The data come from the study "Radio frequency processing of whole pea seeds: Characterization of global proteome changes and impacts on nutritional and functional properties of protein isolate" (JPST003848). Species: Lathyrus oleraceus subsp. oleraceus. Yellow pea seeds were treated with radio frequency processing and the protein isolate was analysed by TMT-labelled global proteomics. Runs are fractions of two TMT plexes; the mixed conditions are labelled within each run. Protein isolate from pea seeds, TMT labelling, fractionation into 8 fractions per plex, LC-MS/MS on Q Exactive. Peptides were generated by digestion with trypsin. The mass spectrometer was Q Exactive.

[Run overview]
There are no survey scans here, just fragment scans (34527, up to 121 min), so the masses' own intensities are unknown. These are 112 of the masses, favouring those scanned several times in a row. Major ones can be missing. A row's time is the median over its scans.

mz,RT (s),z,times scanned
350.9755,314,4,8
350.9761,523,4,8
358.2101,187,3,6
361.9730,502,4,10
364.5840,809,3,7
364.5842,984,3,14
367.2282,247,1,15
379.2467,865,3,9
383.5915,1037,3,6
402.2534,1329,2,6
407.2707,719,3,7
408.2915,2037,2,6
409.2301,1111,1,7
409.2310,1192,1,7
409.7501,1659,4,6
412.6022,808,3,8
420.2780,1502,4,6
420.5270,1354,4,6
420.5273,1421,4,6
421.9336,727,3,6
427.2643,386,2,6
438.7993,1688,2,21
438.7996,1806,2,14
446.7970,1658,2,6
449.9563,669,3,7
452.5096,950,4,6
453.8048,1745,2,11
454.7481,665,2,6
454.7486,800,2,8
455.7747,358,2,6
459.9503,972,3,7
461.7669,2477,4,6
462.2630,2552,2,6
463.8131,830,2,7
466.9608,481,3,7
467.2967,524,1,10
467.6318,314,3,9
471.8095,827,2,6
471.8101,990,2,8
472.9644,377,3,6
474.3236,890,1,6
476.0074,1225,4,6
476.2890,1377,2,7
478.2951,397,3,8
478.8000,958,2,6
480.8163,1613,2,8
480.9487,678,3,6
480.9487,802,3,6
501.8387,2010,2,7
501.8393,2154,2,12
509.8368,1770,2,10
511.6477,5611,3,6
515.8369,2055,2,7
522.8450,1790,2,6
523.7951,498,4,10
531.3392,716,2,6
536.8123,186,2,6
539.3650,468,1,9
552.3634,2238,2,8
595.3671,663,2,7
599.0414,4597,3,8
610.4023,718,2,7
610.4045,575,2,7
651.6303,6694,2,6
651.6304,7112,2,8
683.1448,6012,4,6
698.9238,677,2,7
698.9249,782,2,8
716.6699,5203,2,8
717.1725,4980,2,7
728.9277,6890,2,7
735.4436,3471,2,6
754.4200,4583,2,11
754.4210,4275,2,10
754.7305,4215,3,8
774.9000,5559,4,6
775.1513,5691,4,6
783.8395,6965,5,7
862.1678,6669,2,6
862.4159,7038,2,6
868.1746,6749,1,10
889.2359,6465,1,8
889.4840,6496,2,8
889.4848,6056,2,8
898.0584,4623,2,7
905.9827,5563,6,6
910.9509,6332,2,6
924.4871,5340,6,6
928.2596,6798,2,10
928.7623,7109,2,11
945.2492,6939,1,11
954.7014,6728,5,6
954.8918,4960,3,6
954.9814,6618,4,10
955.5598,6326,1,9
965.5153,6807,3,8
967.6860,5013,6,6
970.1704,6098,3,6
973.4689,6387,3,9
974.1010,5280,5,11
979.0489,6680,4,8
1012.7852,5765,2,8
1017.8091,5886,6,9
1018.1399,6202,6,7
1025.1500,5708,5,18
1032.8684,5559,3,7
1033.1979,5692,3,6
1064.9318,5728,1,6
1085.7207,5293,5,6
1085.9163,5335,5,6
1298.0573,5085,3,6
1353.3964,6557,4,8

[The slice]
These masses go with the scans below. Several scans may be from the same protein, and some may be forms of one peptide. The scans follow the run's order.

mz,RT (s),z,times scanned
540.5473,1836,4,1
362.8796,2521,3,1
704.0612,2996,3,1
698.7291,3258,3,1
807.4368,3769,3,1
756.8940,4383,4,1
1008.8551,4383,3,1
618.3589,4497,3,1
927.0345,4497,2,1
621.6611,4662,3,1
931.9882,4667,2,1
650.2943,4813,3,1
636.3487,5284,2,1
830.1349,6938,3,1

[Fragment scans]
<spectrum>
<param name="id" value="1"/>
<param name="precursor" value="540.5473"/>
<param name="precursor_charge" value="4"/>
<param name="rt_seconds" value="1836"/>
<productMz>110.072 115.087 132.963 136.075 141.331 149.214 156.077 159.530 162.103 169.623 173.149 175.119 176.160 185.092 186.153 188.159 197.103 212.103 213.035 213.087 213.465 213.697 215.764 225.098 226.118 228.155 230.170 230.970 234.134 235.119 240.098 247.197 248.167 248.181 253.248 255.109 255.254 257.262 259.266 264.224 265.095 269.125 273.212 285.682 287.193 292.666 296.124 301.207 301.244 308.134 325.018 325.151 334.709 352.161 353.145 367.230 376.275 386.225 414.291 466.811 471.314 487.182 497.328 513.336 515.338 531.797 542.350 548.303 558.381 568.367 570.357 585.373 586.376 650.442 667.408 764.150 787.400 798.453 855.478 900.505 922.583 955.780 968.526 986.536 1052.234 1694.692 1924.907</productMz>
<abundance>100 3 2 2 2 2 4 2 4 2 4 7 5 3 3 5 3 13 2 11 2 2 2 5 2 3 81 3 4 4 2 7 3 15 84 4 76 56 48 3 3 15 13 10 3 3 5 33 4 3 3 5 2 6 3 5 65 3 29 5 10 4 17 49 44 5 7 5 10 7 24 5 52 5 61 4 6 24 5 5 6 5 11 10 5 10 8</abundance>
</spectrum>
Explained peaks:
mz,ion
376.275,y1
513.336,y2
570.357,y3
285.682,y3(2+)
667.408,y4
787.400,y13(2+)
301.207,b1
414.291,b2
515.338,b3
586.376,b4
798.453,b6
986.536,b8
497.328,b3-H2O
568.367,b4-H2O
968.526,b8-H2O
273.212,a1
558.381,a4
185.092,int. PD-CO
197.103,int. SH-CO
212.103,int. PN
213.087,int. PD
225.098,int. SH
235.119,int. HP
269.125,int. PNG
110.072,H immonium
230.170,tag ion
Putative peptide: [TMT6plex]-ALTAPDTSHPNGTPGHK[TMT6plex] [almost certain]
Protein: Peroxygenase (KIW84_063752, A0A9D4W9R0)

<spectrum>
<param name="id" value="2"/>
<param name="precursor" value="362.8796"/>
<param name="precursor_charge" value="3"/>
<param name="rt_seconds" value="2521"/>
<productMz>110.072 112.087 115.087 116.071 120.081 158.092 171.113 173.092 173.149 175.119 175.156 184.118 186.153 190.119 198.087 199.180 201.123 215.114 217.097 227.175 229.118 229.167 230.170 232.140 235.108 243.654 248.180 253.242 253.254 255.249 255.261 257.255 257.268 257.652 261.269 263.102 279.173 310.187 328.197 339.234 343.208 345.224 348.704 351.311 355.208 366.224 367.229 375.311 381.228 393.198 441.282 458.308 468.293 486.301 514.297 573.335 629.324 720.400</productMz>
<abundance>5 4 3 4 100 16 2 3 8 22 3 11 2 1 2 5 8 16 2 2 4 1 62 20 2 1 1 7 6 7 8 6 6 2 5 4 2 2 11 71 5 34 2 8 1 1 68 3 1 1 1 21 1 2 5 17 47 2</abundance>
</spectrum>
Explained peaks:
mz,ion
175.119,y1
232.140,y2
345.224,y3
458.308,y4
573.335,y5
720.400,y6
367.229,b1
184.118,b1(2+)
514.297,b2
257.652,b2(2+)
629.324,b3
158.092,y1-NH3
215.114,y2-NH3
328.197,y3-NH3
441.282,y4-NH3
339.234,a1
486.301,a2
171.113,int. LG
199.180,int. IL-CO
201.123,int. DI-CO
227.175,int. IL
229.118,int. DI
235.108,int. FD-CO
263.102,int. FD
110.072,H immonium
112.087,R-NH3 immonium
120.081,F immonium
230.170,tag ion
Putative peptide: [TMT6plex]-HFDILGR [almost certain]
Protein: Histidine triad nucleotide-binding protein 1 (KIW84_012263, A0A9D5GW15)

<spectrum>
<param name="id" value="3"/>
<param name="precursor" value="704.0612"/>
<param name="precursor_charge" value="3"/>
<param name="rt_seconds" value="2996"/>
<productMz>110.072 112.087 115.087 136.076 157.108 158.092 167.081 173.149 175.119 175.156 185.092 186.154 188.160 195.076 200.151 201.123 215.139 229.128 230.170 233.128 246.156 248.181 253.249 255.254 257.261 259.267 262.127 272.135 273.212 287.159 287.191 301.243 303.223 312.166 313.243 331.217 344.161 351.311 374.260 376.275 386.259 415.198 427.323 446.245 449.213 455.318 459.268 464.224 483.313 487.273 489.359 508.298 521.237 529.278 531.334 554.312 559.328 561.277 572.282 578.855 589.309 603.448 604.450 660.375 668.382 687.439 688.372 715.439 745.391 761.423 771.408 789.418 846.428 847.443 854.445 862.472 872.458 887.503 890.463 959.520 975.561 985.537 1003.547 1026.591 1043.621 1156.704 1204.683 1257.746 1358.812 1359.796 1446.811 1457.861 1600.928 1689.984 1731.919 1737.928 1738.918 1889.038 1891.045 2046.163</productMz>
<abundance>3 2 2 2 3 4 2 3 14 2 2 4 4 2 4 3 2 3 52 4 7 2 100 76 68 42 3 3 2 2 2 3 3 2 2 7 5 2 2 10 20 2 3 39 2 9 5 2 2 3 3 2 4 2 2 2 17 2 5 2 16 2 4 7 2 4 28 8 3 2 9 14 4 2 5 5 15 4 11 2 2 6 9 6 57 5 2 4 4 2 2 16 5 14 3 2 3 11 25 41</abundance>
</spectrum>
Explained peaks:
mz,ion
175.119,y1
246.156,y2
554.312,y7(2+)
331.217,b1
446.245,b2
559.328,b3
688.372,b4
789.418,b5
890.463,b6
1003.547,b7
1457.861,b9
157.108,y1-H2O
158.092,y1-NH3
229.128,y2-NH3
589.309,y5-CH4SO
1043.621,y7-CH4SO
1156.704,y8-CH4SO
1257.746,y9-CH4SO
1600.928,y12-CH4SO
771.408,b5-H2O
872.458,b6-H2O
985.537,b7-H2O
959.520,b13-H2O(2+)
303.223,a1
531.334,a3
660.375,a4
761.423,a5
862.472,a6
975.561,a7
112.087,R-NH3 immonium
136.076,Y immonium
230.170,tag ion
Putative peptide: [TMT6plex]-TDLETTLPK[TMT6plex]PYM[Oxidation]AR [almost certain]
Protein: Peroxygenase (KIW84_063752, A0A9D4W9R0)

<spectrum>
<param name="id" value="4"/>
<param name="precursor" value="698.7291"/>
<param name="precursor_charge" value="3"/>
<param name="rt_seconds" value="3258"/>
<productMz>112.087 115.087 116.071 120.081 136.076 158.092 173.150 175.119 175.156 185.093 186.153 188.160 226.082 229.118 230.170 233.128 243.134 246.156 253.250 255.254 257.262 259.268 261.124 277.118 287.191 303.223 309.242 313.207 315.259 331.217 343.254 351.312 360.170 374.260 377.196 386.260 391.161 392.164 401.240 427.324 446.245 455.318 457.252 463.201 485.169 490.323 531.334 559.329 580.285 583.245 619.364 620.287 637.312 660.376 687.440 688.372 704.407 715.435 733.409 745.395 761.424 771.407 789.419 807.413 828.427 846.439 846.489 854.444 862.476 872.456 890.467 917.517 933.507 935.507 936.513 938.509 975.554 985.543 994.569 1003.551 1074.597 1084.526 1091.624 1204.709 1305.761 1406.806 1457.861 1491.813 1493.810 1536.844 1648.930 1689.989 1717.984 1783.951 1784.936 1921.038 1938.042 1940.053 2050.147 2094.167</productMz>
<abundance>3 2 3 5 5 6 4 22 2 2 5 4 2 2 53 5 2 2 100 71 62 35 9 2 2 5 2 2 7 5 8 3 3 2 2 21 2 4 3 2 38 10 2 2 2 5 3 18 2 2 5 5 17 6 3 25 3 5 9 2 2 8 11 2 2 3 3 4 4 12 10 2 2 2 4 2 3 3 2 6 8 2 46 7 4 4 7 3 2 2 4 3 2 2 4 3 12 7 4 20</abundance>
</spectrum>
Against scan 3, this peptide measures about 16.00 Da lighter. Shared peaks include scan 3's b3, b4, b5, b6, b7, b9, y1 and y2.
Explained peaks:
mz,ion
175.119,y1
246.156,y2
377.196,y3
637.312,y5
994.569,y6
1091.624,y7
1204.709,y8
1305.761,y9
1406.806,y10
1648.930,y12
331.217,b1
446.245,b2
559.329,b3
688.372,b4
789.419,b5
890.467,b6
1003.551,b7
1457.861,b9
1717.984,b11
158.092,y1-NH3
360.170,y3-NH3
620.287,y5-NH3
1074.597,y7-NH3
771.407,b5-H2O
872.456,b6-H2O
985.543,b7-H2O
303.223,a1
531.334,a3
660.376,a4
761.424,a5
862.476,a6
975.554,a7
1689.989,a11
2094.167,prec
392.164,int. PYM
463.201,int. PYMA
715.435,int. PK[TMT6plex]PY
917.517,int. PK[TMT6plex]PYMA
112.087,R-NH3 immonium
136.076,Y immonium
230.170,tag ion
Putative peptide: [TMT6plex]-TDLETTLPK[TMT6plex]PYMAR [almost certain]
Protein: Peroxygenase (KIW84_063752, A0A9D4W9R0)

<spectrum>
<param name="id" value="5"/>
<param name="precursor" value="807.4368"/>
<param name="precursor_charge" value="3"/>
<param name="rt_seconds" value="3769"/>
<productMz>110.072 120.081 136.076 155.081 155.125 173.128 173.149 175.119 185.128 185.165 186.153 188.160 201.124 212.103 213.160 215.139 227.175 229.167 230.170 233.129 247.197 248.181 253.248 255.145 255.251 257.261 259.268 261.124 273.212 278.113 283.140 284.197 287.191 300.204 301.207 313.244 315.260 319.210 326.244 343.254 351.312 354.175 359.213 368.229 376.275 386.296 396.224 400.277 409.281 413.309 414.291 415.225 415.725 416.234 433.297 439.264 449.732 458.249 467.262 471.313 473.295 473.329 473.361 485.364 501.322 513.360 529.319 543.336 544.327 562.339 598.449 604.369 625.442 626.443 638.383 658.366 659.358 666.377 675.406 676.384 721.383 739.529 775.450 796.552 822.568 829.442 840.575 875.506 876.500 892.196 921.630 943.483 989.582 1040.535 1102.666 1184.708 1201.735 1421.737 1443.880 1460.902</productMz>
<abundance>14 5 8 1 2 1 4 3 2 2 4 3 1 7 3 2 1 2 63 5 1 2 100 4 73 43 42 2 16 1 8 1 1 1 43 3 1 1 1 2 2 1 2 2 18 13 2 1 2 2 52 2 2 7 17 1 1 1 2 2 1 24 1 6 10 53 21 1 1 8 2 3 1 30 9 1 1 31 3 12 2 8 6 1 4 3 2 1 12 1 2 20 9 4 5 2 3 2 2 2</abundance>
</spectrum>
Explained peaks:
mz,ion
376.275,y1
473.329,y2
604.369,y3
675.406,y4
359.213,b1
416.234,b2
529.319,b3
666.377,b4
829.442,b5
415.225,b5(2+)
943.483,b6
1040.535,b7
501.322,a3
638.383,a4
110.072,H immonium
120.081,F immonium
136.076,Y immonium
230.170,tag ion
Putative peptide: [TMT6plex]-EGLHYNPYFPGGAIAMPK[TMT6plex] [almost certain]
Protein: Cytochrome c domain-containing protein (KIW84_012177, A0A9D5GW83)

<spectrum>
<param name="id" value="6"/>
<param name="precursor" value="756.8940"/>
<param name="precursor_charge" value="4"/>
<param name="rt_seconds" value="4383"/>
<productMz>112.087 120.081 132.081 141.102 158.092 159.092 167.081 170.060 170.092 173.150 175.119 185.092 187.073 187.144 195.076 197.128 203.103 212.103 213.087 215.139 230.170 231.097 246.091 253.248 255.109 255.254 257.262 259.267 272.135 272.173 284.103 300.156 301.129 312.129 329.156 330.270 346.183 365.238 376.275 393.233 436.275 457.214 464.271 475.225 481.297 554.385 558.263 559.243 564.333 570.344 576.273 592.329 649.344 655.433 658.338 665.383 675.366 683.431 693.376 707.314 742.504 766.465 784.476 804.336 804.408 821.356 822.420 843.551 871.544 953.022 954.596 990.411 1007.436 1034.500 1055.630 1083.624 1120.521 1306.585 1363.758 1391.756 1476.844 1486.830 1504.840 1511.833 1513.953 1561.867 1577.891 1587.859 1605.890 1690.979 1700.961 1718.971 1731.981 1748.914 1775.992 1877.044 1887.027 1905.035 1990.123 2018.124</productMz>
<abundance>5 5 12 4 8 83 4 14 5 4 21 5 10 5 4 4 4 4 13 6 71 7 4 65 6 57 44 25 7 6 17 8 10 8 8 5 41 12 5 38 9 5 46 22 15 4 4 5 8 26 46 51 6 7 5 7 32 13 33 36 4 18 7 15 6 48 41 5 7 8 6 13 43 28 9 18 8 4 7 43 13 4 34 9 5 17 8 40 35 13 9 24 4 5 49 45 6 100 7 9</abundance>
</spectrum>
Explained peaks:
mz,ion
175.119,y1
346.183,y3
475.225,y4
576.273,y5
707.314,y6
821.356,y7
1007.436,y8
1120.521,y9
1306.585,y11
393.233,b1
464.271,b2
592.329,b3
693.376,b4
822.420,b5
1034.500,b7
1391.756,b8
1504.840,b9
1605.890,b10
1718.971,b11
1775.992,b12
1905.035,b13
953.022,b13(2+)
2018.124,b14
158.092,y1-NH3
272.135,y2-NH3
329.156,y3-NH3
457.214,y4-H2O
558.263,y5-H2O
559.243,y5-NH3
804.336,y7-NH3
990.411,y8-NH3
675.366,b4-H2O
804.408,b5-H2O
1486.830,b9-H2O
1700.961,b11-H2O
1887.027,b13-H2O
365.238,a1
436.275,a2
564.333,a3
665.383,a4
1363.758,a8
1476.844,a9
1577.891,a10
1690.979,a11
1877.044,a13
1990.123,a14
185.092,int. PD-CO
187.073,int. GE
187.144,int. LT-CO
197.128,int. LT-H2O
203.103,int. TE-CO
213.087,int. PD
215.139,int. LT
231.097,int. TE
246.091,int. NM
300.156,int. LGE
301.129,int. WN
570.344,int. PDK[TMT6plex]
683.431,int. PDK[TMT6plex]L
784.476,int. PDK[TMT6plex]LT
112.087,R-NH3 immonium
159.092,W immonium
230.170,tag ion
Putative peptide: [TMT6plex]-YAQTEPDK[TMT6plex]LTLGEIWNMTEGNR [almost certain]
Protein: Peroxygenase (KIW84_063752, A0A9D4W9R0)

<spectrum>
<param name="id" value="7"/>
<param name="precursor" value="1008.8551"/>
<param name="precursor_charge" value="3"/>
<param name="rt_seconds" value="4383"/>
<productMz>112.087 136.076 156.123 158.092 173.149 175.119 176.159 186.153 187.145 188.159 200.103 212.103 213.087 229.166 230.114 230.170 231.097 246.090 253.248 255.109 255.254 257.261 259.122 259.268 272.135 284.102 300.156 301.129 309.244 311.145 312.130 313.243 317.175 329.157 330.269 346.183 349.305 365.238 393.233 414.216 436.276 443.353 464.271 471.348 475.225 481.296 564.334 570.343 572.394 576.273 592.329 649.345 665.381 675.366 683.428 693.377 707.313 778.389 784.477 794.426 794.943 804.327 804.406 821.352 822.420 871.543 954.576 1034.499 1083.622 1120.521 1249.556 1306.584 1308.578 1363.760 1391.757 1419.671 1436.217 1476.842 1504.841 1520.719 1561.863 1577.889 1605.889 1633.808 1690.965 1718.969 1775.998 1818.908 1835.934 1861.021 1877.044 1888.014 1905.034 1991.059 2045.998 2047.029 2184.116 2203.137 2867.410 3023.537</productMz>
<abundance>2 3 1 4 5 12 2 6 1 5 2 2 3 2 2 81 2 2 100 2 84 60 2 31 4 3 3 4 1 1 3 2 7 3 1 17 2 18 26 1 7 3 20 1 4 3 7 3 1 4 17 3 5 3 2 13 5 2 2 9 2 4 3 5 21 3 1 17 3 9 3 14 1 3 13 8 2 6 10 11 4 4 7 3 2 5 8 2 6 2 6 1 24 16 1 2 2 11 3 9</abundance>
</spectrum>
The same neutral mass as scan 6, in a different charge state and at about the same time. The peaks in common include scan 6's y1, y3, y4, y5, y6, y7, y9 and y11.
Explained peaks:
mz,ion
175.119,y1
346.183,y3
475.225,y4
576.273,y5
707.313,y6
821.352,y7
1120.521,y9
1249.556,y10
1306.584,y11
1419.671,y12
1520.719,y13
1633.808,y14
1991.059,y15
2203.137,y17
393.233,b1
464.271,b2
592.329,b3
693.377,b4
822.420,b5
1034.499,b7
1391.757,b8
1504.841,b9
1605.889,b10
1718.969,b11
1775.998,b12
1905.034,b13
158.092,y1-NH3
272.135,y2-NH3
329.157,y3-NH3
804.327,y7-NH3
675.366,b4-H2O
804.406,b5-H2O
1888.014,b13-NH3
365.238,a1
436.276,a2
564.334,a3
665.381,a4
794.426,a5
1363.760,a8
1476.842,a9
1577.889,a10
1877.044,a13
200.103,int. AQ
212.103,int. QT-H2O
213.087,int. PD
230.114,int. QT
231.097,int. TE
246.090,int. NM
300.156,int. LGE
301.129,int. WN
414.216,int. IWN
443.353,int. K[TMT6plex]L-CO
471.348,int. K[TMT6plex]L
570.343,int. PDK[TMT6plex]
572.394,int. K[TMT6plex]LT
683.428,int. PDK[TMT6plex]L
784.477,int. PDK[TMT6plex]LT
112.087,R-NH3 immonium
136.076,Y immonium
230.170,tag ion
Putative peptide: [TMT6plex]-YAQTEPDK[TMT6plex]LTLGEIWNMTEGNR [almost certain]
Protein: Peroxygenase (KIW84_063752, A0A9D4W9R0)

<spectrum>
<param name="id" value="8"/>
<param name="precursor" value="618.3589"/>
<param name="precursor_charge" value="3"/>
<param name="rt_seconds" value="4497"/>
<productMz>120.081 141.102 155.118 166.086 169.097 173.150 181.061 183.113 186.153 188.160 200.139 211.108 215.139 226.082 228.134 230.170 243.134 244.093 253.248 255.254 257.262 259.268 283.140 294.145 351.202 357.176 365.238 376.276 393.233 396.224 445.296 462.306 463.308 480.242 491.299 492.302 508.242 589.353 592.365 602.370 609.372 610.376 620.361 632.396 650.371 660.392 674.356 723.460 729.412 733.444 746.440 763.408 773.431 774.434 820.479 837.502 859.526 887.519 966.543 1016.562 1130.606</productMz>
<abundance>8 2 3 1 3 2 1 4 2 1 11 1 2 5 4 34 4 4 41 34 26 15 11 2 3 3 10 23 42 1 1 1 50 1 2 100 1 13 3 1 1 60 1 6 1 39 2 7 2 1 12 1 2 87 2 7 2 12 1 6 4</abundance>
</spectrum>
Explained peaks:
mz,ion
376.276,y1
463.308,y2
610.376,y3
723.460,y4
837.502,y5
966.543,y6
393.233,b1
492.302,b2
589.353,b3
660.392,b4
774.434,b5
887.519,b6
1016.562,b7
1130.606,b8
445.296,y2-H2O
592.365,y3-H2O
820.479,y5-NH3
365.238,a1
632.396,a4
746.440,a5
859.526,a6
141.102,int. PA-CO
169.097,int. PA
200.139,int. NL-CO
215.139,int. LE-CO
226.082,int. EN-H2O
228.134,int. NL
243.134,int. LE
244.093,int. EN
283.140,int. PAN
357.176,int. NLE
396.224,int. PANL
120.081,F immonium
230.170,tag ion
Putative peptide: [TMT6plex]-YVPANLENIFSK[TMT6plex] [almost certain]
Protein: Peroxygenase (KIW84_063752, A0A9D4W9R0)

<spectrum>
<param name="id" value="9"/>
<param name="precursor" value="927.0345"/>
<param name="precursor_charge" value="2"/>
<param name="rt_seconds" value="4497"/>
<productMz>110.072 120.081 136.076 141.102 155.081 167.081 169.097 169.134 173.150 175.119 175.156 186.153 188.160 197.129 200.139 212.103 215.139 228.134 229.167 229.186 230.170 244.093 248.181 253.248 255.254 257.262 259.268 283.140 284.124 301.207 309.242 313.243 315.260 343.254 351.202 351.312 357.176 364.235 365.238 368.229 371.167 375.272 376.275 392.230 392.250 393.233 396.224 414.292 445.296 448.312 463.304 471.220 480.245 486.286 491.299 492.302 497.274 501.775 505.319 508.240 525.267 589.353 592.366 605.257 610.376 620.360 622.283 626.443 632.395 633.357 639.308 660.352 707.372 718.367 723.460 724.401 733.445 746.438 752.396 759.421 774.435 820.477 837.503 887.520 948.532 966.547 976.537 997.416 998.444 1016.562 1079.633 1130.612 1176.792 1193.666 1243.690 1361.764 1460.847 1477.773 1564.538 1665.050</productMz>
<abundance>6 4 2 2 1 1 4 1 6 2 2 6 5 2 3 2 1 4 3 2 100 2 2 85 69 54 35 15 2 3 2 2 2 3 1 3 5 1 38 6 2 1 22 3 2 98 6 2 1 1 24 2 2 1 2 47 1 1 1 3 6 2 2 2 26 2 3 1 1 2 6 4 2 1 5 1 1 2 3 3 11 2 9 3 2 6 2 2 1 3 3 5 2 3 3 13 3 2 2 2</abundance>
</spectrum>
Same neutral mass as scan 8, in a different charge state and at about the same time. The peaks in common include that scan's b7, b8, y1, y2, y3, y4, y5 and y6.
Explained peaks:
mz,ion
376.275,y1
463.304,y2
610.376,y3
723.460,y4
837.503,y5
966.547,y6
1079.633,y7
1193.666,y8
1361.764,y10
393.233,b1
492.302,b2
589.353,b3
774.435,b5
887.520,b6
1016.562,b7
1130.612,b8
1243.690,b9
445.296,y2-H2O
592.366,y3-H2O
820.477,y5-NH3
948.532,y6-H2O
365.238,a1
746.438,a5
283.140,int. PAN
357.176,int. NLE
396.224,int. PANL
471.220,int. NLEN
525.267,int. PANLE
639.308,int. PANLEN
120.081,F immonium
136.076,Y immonium
230.170,tag ion
Putative peptide: [TMT6plex]-YVPANLENIFSK[TMT6plex] [almost certain]
Protein: Peroxygenase (KIW84_063752, A0A9D4W9R0)

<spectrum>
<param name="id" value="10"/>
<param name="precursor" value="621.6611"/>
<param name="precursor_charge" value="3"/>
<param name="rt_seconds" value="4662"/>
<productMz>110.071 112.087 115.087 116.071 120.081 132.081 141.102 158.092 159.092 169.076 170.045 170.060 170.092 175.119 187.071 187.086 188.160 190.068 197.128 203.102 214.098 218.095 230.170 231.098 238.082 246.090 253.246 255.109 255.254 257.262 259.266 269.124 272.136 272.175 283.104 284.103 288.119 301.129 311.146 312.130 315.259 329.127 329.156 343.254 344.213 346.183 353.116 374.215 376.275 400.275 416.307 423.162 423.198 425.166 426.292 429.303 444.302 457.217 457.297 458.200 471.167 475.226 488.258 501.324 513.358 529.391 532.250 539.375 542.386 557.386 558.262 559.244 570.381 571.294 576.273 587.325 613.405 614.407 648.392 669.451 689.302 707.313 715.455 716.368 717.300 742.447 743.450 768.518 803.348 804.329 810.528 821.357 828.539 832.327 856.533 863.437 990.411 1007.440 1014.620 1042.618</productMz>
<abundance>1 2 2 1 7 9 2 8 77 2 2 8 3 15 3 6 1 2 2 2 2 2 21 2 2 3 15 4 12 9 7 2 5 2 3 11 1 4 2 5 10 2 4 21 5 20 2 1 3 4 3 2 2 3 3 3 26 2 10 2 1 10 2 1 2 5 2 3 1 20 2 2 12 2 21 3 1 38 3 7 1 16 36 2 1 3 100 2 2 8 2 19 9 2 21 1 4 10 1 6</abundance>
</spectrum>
Against scan 7, the neutral mass is about 1161.58 Da lighter. Shared peaks include that scan's y1, y3, y4, y5, y6 and y7. Shifted by that mass: scan 7's b9 to 343.254 (b1 here), b10 to 444.302 (b2 here), b11 to 557.386 (b3 here), b12 to 614.407 (b4 here), b13 to 743.450 (b5 here).
Explained peaks:
mz,ion
175.119,y1
346.183,y3
475.226,y4
576.273,y5
707.313,y6
821.357,y7
1007.440,y8
343.254,b1
444.302,b2
557.386,b3
614.407,b4
743.450,b5
856.533,b6
1042.618,b7
158.092,y1-NH3
272.136,y2-NH3
329.156,y3-NH3
457.217,y4-H2O
458.200,y4-NH3
558.262,y5-H2O
559.244,y5-NH3
689.302,y6-H2O
803.348,y7-H2O
804.329,y7-NH3
990.411,y8-NH3
426.292,b2-H2O
539.375,b3-H2O
315.259,a1
416.307,a2
529.391,a3
715.455,a5
828.539,a6
1014.620,a7
187.071,int. GE
203.102,int. TE-CO
218.095,int. NM-CO
231.098,int. TE
246.090,int. NM
288.119,int. TEG
301.129,int. WN
112.087,R-NH3 immonium
159.092,W immonium
230.170,tag ion
Putative peptide: [TMT6plex]-LTLGEIWNMTEGNR [almost certain]
Protein: Peroxygenase (KIW84_063752, A0A9D4W9R0)

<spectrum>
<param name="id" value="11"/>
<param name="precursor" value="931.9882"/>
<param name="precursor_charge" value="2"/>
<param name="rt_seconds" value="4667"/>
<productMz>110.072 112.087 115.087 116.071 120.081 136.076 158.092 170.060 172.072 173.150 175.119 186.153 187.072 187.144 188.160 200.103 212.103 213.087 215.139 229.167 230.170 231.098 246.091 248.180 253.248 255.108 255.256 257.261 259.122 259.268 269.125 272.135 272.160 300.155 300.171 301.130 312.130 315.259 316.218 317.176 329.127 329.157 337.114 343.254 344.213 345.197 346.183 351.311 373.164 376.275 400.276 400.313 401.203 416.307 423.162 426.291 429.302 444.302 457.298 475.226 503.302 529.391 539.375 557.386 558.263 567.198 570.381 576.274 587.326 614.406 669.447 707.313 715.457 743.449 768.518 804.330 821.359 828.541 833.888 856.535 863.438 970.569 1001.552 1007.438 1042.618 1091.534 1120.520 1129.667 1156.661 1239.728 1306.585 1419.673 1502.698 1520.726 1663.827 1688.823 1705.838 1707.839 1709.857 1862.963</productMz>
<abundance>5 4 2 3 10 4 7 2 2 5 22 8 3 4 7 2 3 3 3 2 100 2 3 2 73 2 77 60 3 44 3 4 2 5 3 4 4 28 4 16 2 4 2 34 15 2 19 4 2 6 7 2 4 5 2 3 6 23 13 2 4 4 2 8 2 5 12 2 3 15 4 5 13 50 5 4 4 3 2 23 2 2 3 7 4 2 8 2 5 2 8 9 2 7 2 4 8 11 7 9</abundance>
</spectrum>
Same neutral mass as scan 10, at another charge and at about the same time. Shared peaks include that scan's b7, y1, y3, y4, y5, y6, y7 and y8.
Explained peaks:
mz,ion
175.119,y1
346.183,y3
475.226,y4
576.274,y5
707.313,y6
821.359,y7
1007.438,y8
1120.520,y9
1306.585,y11
1419.673,y12
1520.726,y13
343.254,b1
444.302,b2
557.386,b3
614.406,b4
743.449,b5
856.535,b6
1042.618,b7
1156.661,b8
158.092,y1-NH3
272.135,y2-NH3
329.157,y3-NH3
558.263,y5-H2O
804.330,y7-NH3
1502.698,y13-H2O
426.291,b2-H2O
539.375,b3-H2O
315.259,a1
416.307,a2
529.391,a3
715.457,a5
828.541,a6
1862.963,prec
272.160,int. TLG
300.155,int. LGE
401.203,int. TLGE
112.087,R-NH3 immonium
230.170,tag ion
Putative peptide: [TMT6plex]-LTLGEIWNMTEGNR [almost certain]
Protein: Peroxygenase (KIW84_063752, A0A9D4W9R0)

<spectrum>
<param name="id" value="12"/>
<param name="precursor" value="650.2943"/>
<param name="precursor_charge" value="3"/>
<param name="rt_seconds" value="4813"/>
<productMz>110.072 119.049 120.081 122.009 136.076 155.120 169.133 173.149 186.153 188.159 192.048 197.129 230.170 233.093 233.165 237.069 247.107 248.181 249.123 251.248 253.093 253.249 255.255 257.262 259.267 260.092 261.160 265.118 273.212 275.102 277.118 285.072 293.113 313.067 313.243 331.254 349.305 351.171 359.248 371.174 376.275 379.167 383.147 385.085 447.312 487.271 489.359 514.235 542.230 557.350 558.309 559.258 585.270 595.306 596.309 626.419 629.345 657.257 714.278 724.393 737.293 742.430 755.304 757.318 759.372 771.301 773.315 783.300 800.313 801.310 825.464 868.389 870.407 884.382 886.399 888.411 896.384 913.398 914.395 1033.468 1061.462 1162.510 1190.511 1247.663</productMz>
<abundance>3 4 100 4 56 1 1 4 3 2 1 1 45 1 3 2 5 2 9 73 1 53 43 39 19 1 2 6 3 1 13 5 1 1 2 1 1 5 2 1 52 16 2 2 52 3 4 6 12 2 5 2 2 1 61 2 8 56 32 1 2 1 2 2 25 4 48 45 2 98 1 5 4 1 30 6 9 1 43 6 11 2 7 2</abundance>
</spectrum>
Explained peaks:
mz,ion
376.275,y1
447.312,y2
596.309,y3
759.372,y4
888.411,y5
379.167,b1
542.230,b2
657.257,b3
714.278,b4
801.310,b5
914.395,b6
1061.462,b7
1190.511,b8
359.248,y1-NH3
870.407,y5-H2O
783.300,b5-H2O
896.384,b6-H2O
351.171,a1
514.235,a2
773.315,a5
886.399,a6
1033.468,a7
1162.510,a8
233.165,int. LF-CO
249.123,int. FE-CO
261.160,int. LF
265.118,int. EY-CO
275.102,int. EY-H2O
277.118,int. FE
285.072,int. YC[+45.9877]-CO
293.113,int. EY
313.067,int. YC[+45.9877]
120.081,F immonium
136.076,Y immonium
230.170,tag ion
Putative peptide: [+229.1629]-C[+45.9877]YDGSLFEYC[+45.9877]AK[+229.1629] [highly likely]
Protein: Peroxygenase (KIW84_063752, A0A9D4W9R0)

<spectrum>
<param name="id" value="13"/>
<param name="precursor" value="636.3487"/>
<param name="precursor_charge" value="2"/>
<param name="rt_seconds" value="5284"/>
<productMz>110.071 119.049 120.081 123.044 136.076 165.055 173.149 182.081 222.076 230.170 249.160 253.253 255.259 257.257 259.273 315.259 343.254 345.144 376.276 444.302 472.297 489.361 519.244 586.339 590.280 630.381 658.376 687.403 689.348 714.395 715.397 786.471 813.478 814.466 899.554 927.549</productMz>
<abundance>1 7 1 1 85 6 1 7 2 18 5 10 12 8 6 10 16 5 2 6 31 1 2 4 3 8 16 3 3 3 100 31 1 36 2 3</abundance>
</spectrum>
Explained peaks:
mz,ion
182.081,y1
345.144,y2
343.254,b1
472.297,b2
658.376,b3
715.397,b4
814.466,b5
927.549,b6
315.259,a1
444.302,a2
630.381,a3
687.403,a4
786.471,a5
899.554,a6
136.076,Y immonium
230.170,tag ion
Putative peptide: [TMT6plex]-LEWGVLYY [almost certain]
Protein: Peroxygenase (KIW84_063752, A0A9D4W9R0)

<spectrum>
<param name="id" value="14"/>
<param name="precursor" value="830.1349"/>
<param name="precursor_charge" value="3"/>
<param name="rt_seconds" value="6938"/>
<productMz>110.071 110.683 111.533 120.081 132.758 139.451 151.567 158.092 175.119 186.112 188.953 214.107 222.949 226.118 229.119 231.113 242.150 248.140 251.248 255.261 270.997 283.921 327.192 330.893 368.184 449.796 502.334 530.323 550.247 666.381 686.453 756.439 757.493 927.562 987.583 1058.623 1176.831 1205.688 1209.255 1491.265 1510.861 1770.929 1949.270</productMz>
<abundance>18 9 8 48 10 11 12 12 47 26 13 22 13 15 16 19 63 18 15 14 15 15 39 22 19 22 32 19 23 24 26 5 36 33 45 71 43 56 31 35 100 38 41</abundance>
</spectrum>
Explained peaks: -
Putative peptide: no reliable match

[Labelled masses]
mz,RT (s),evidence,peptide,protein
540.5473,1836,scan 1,[TMT6plex]-ALTAPDTSHPNGTPGHK[TMT6plex],Peroxygenase (A0A9D4W9R0)
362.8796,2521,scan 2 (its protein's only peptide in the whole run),[TMT6plex]-HFDILGR,Histidine triad nucleotide-binding protein 1 (A0A9D5GW15) (rests on one peptide)
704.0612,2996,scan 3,[TMT6plex]-TDLETTLPK[TMT6plex]PYM[Oxidation]AR,Peroxygenase (A0A9D4W9R0)
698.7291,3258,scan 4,[TMT6plex]-TDLETTLPK[TMT6plex]PYMAR,Peroxygenase (A0A9D4W9R0)
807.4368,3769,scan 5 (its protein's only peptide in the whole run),[TMT6plex]-EGLHYNPYFPGGAIAMPK[TMT6plex],Cytochrome c domain-containing protein (A0A9D5GW83) (rests on one peptide)
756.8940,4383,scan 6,[TMT6plex]-YAQTEPDK[TMT6plex]LTLGEIWNMTEGNR,Peroxygenase (A0A9D4W9R0)
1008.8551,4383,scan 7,[TMT6plex]-YAQTEPDK[TMT6plex]LTLGEIWNMTEGNR,Peroxygenase (A0A9D4W9R0)
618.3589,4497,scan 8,[TMT6plex]-YVPANLENIFSK[TMT6plex],Peroxygenase (A0A9D4W9R0)
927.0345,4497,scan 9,[TMT6plex]-YVPANLENIFSK[TMT6plex],Peroxygenase (A0A9D4W9R0)
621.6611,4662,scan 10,[TMT6plex]-LTLGEIWNMTEGNR,Peroxygenase (A0A9D4W9R0)
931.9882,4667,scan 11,[TMT6plex]-LTLGEIWNMTEGNR,Peroxygenase (A0A9D4W9R0)
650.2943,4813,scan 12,[+229.1629]-C[+45.9877]YDGSLFEYC[+45.9877]AK[+229.1629],Peroxygenase (A0A9D4W9R0)
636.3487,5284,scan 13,[TMT6plex]-LEWGVLYY,Peroxygenase (A0A9D4W9R0)
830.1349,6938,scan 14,unknown,-

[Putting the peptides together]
- Scans 1, 3, 4, 6, 7, 8, 9, 10, 11, 12 and 13: 7 peptides of Peroxygenase (KIW84_063752, A0A9D4W9R0). These scans cover residues 27-57, 148-181, 194-201 and 218-229 of its 241 residues.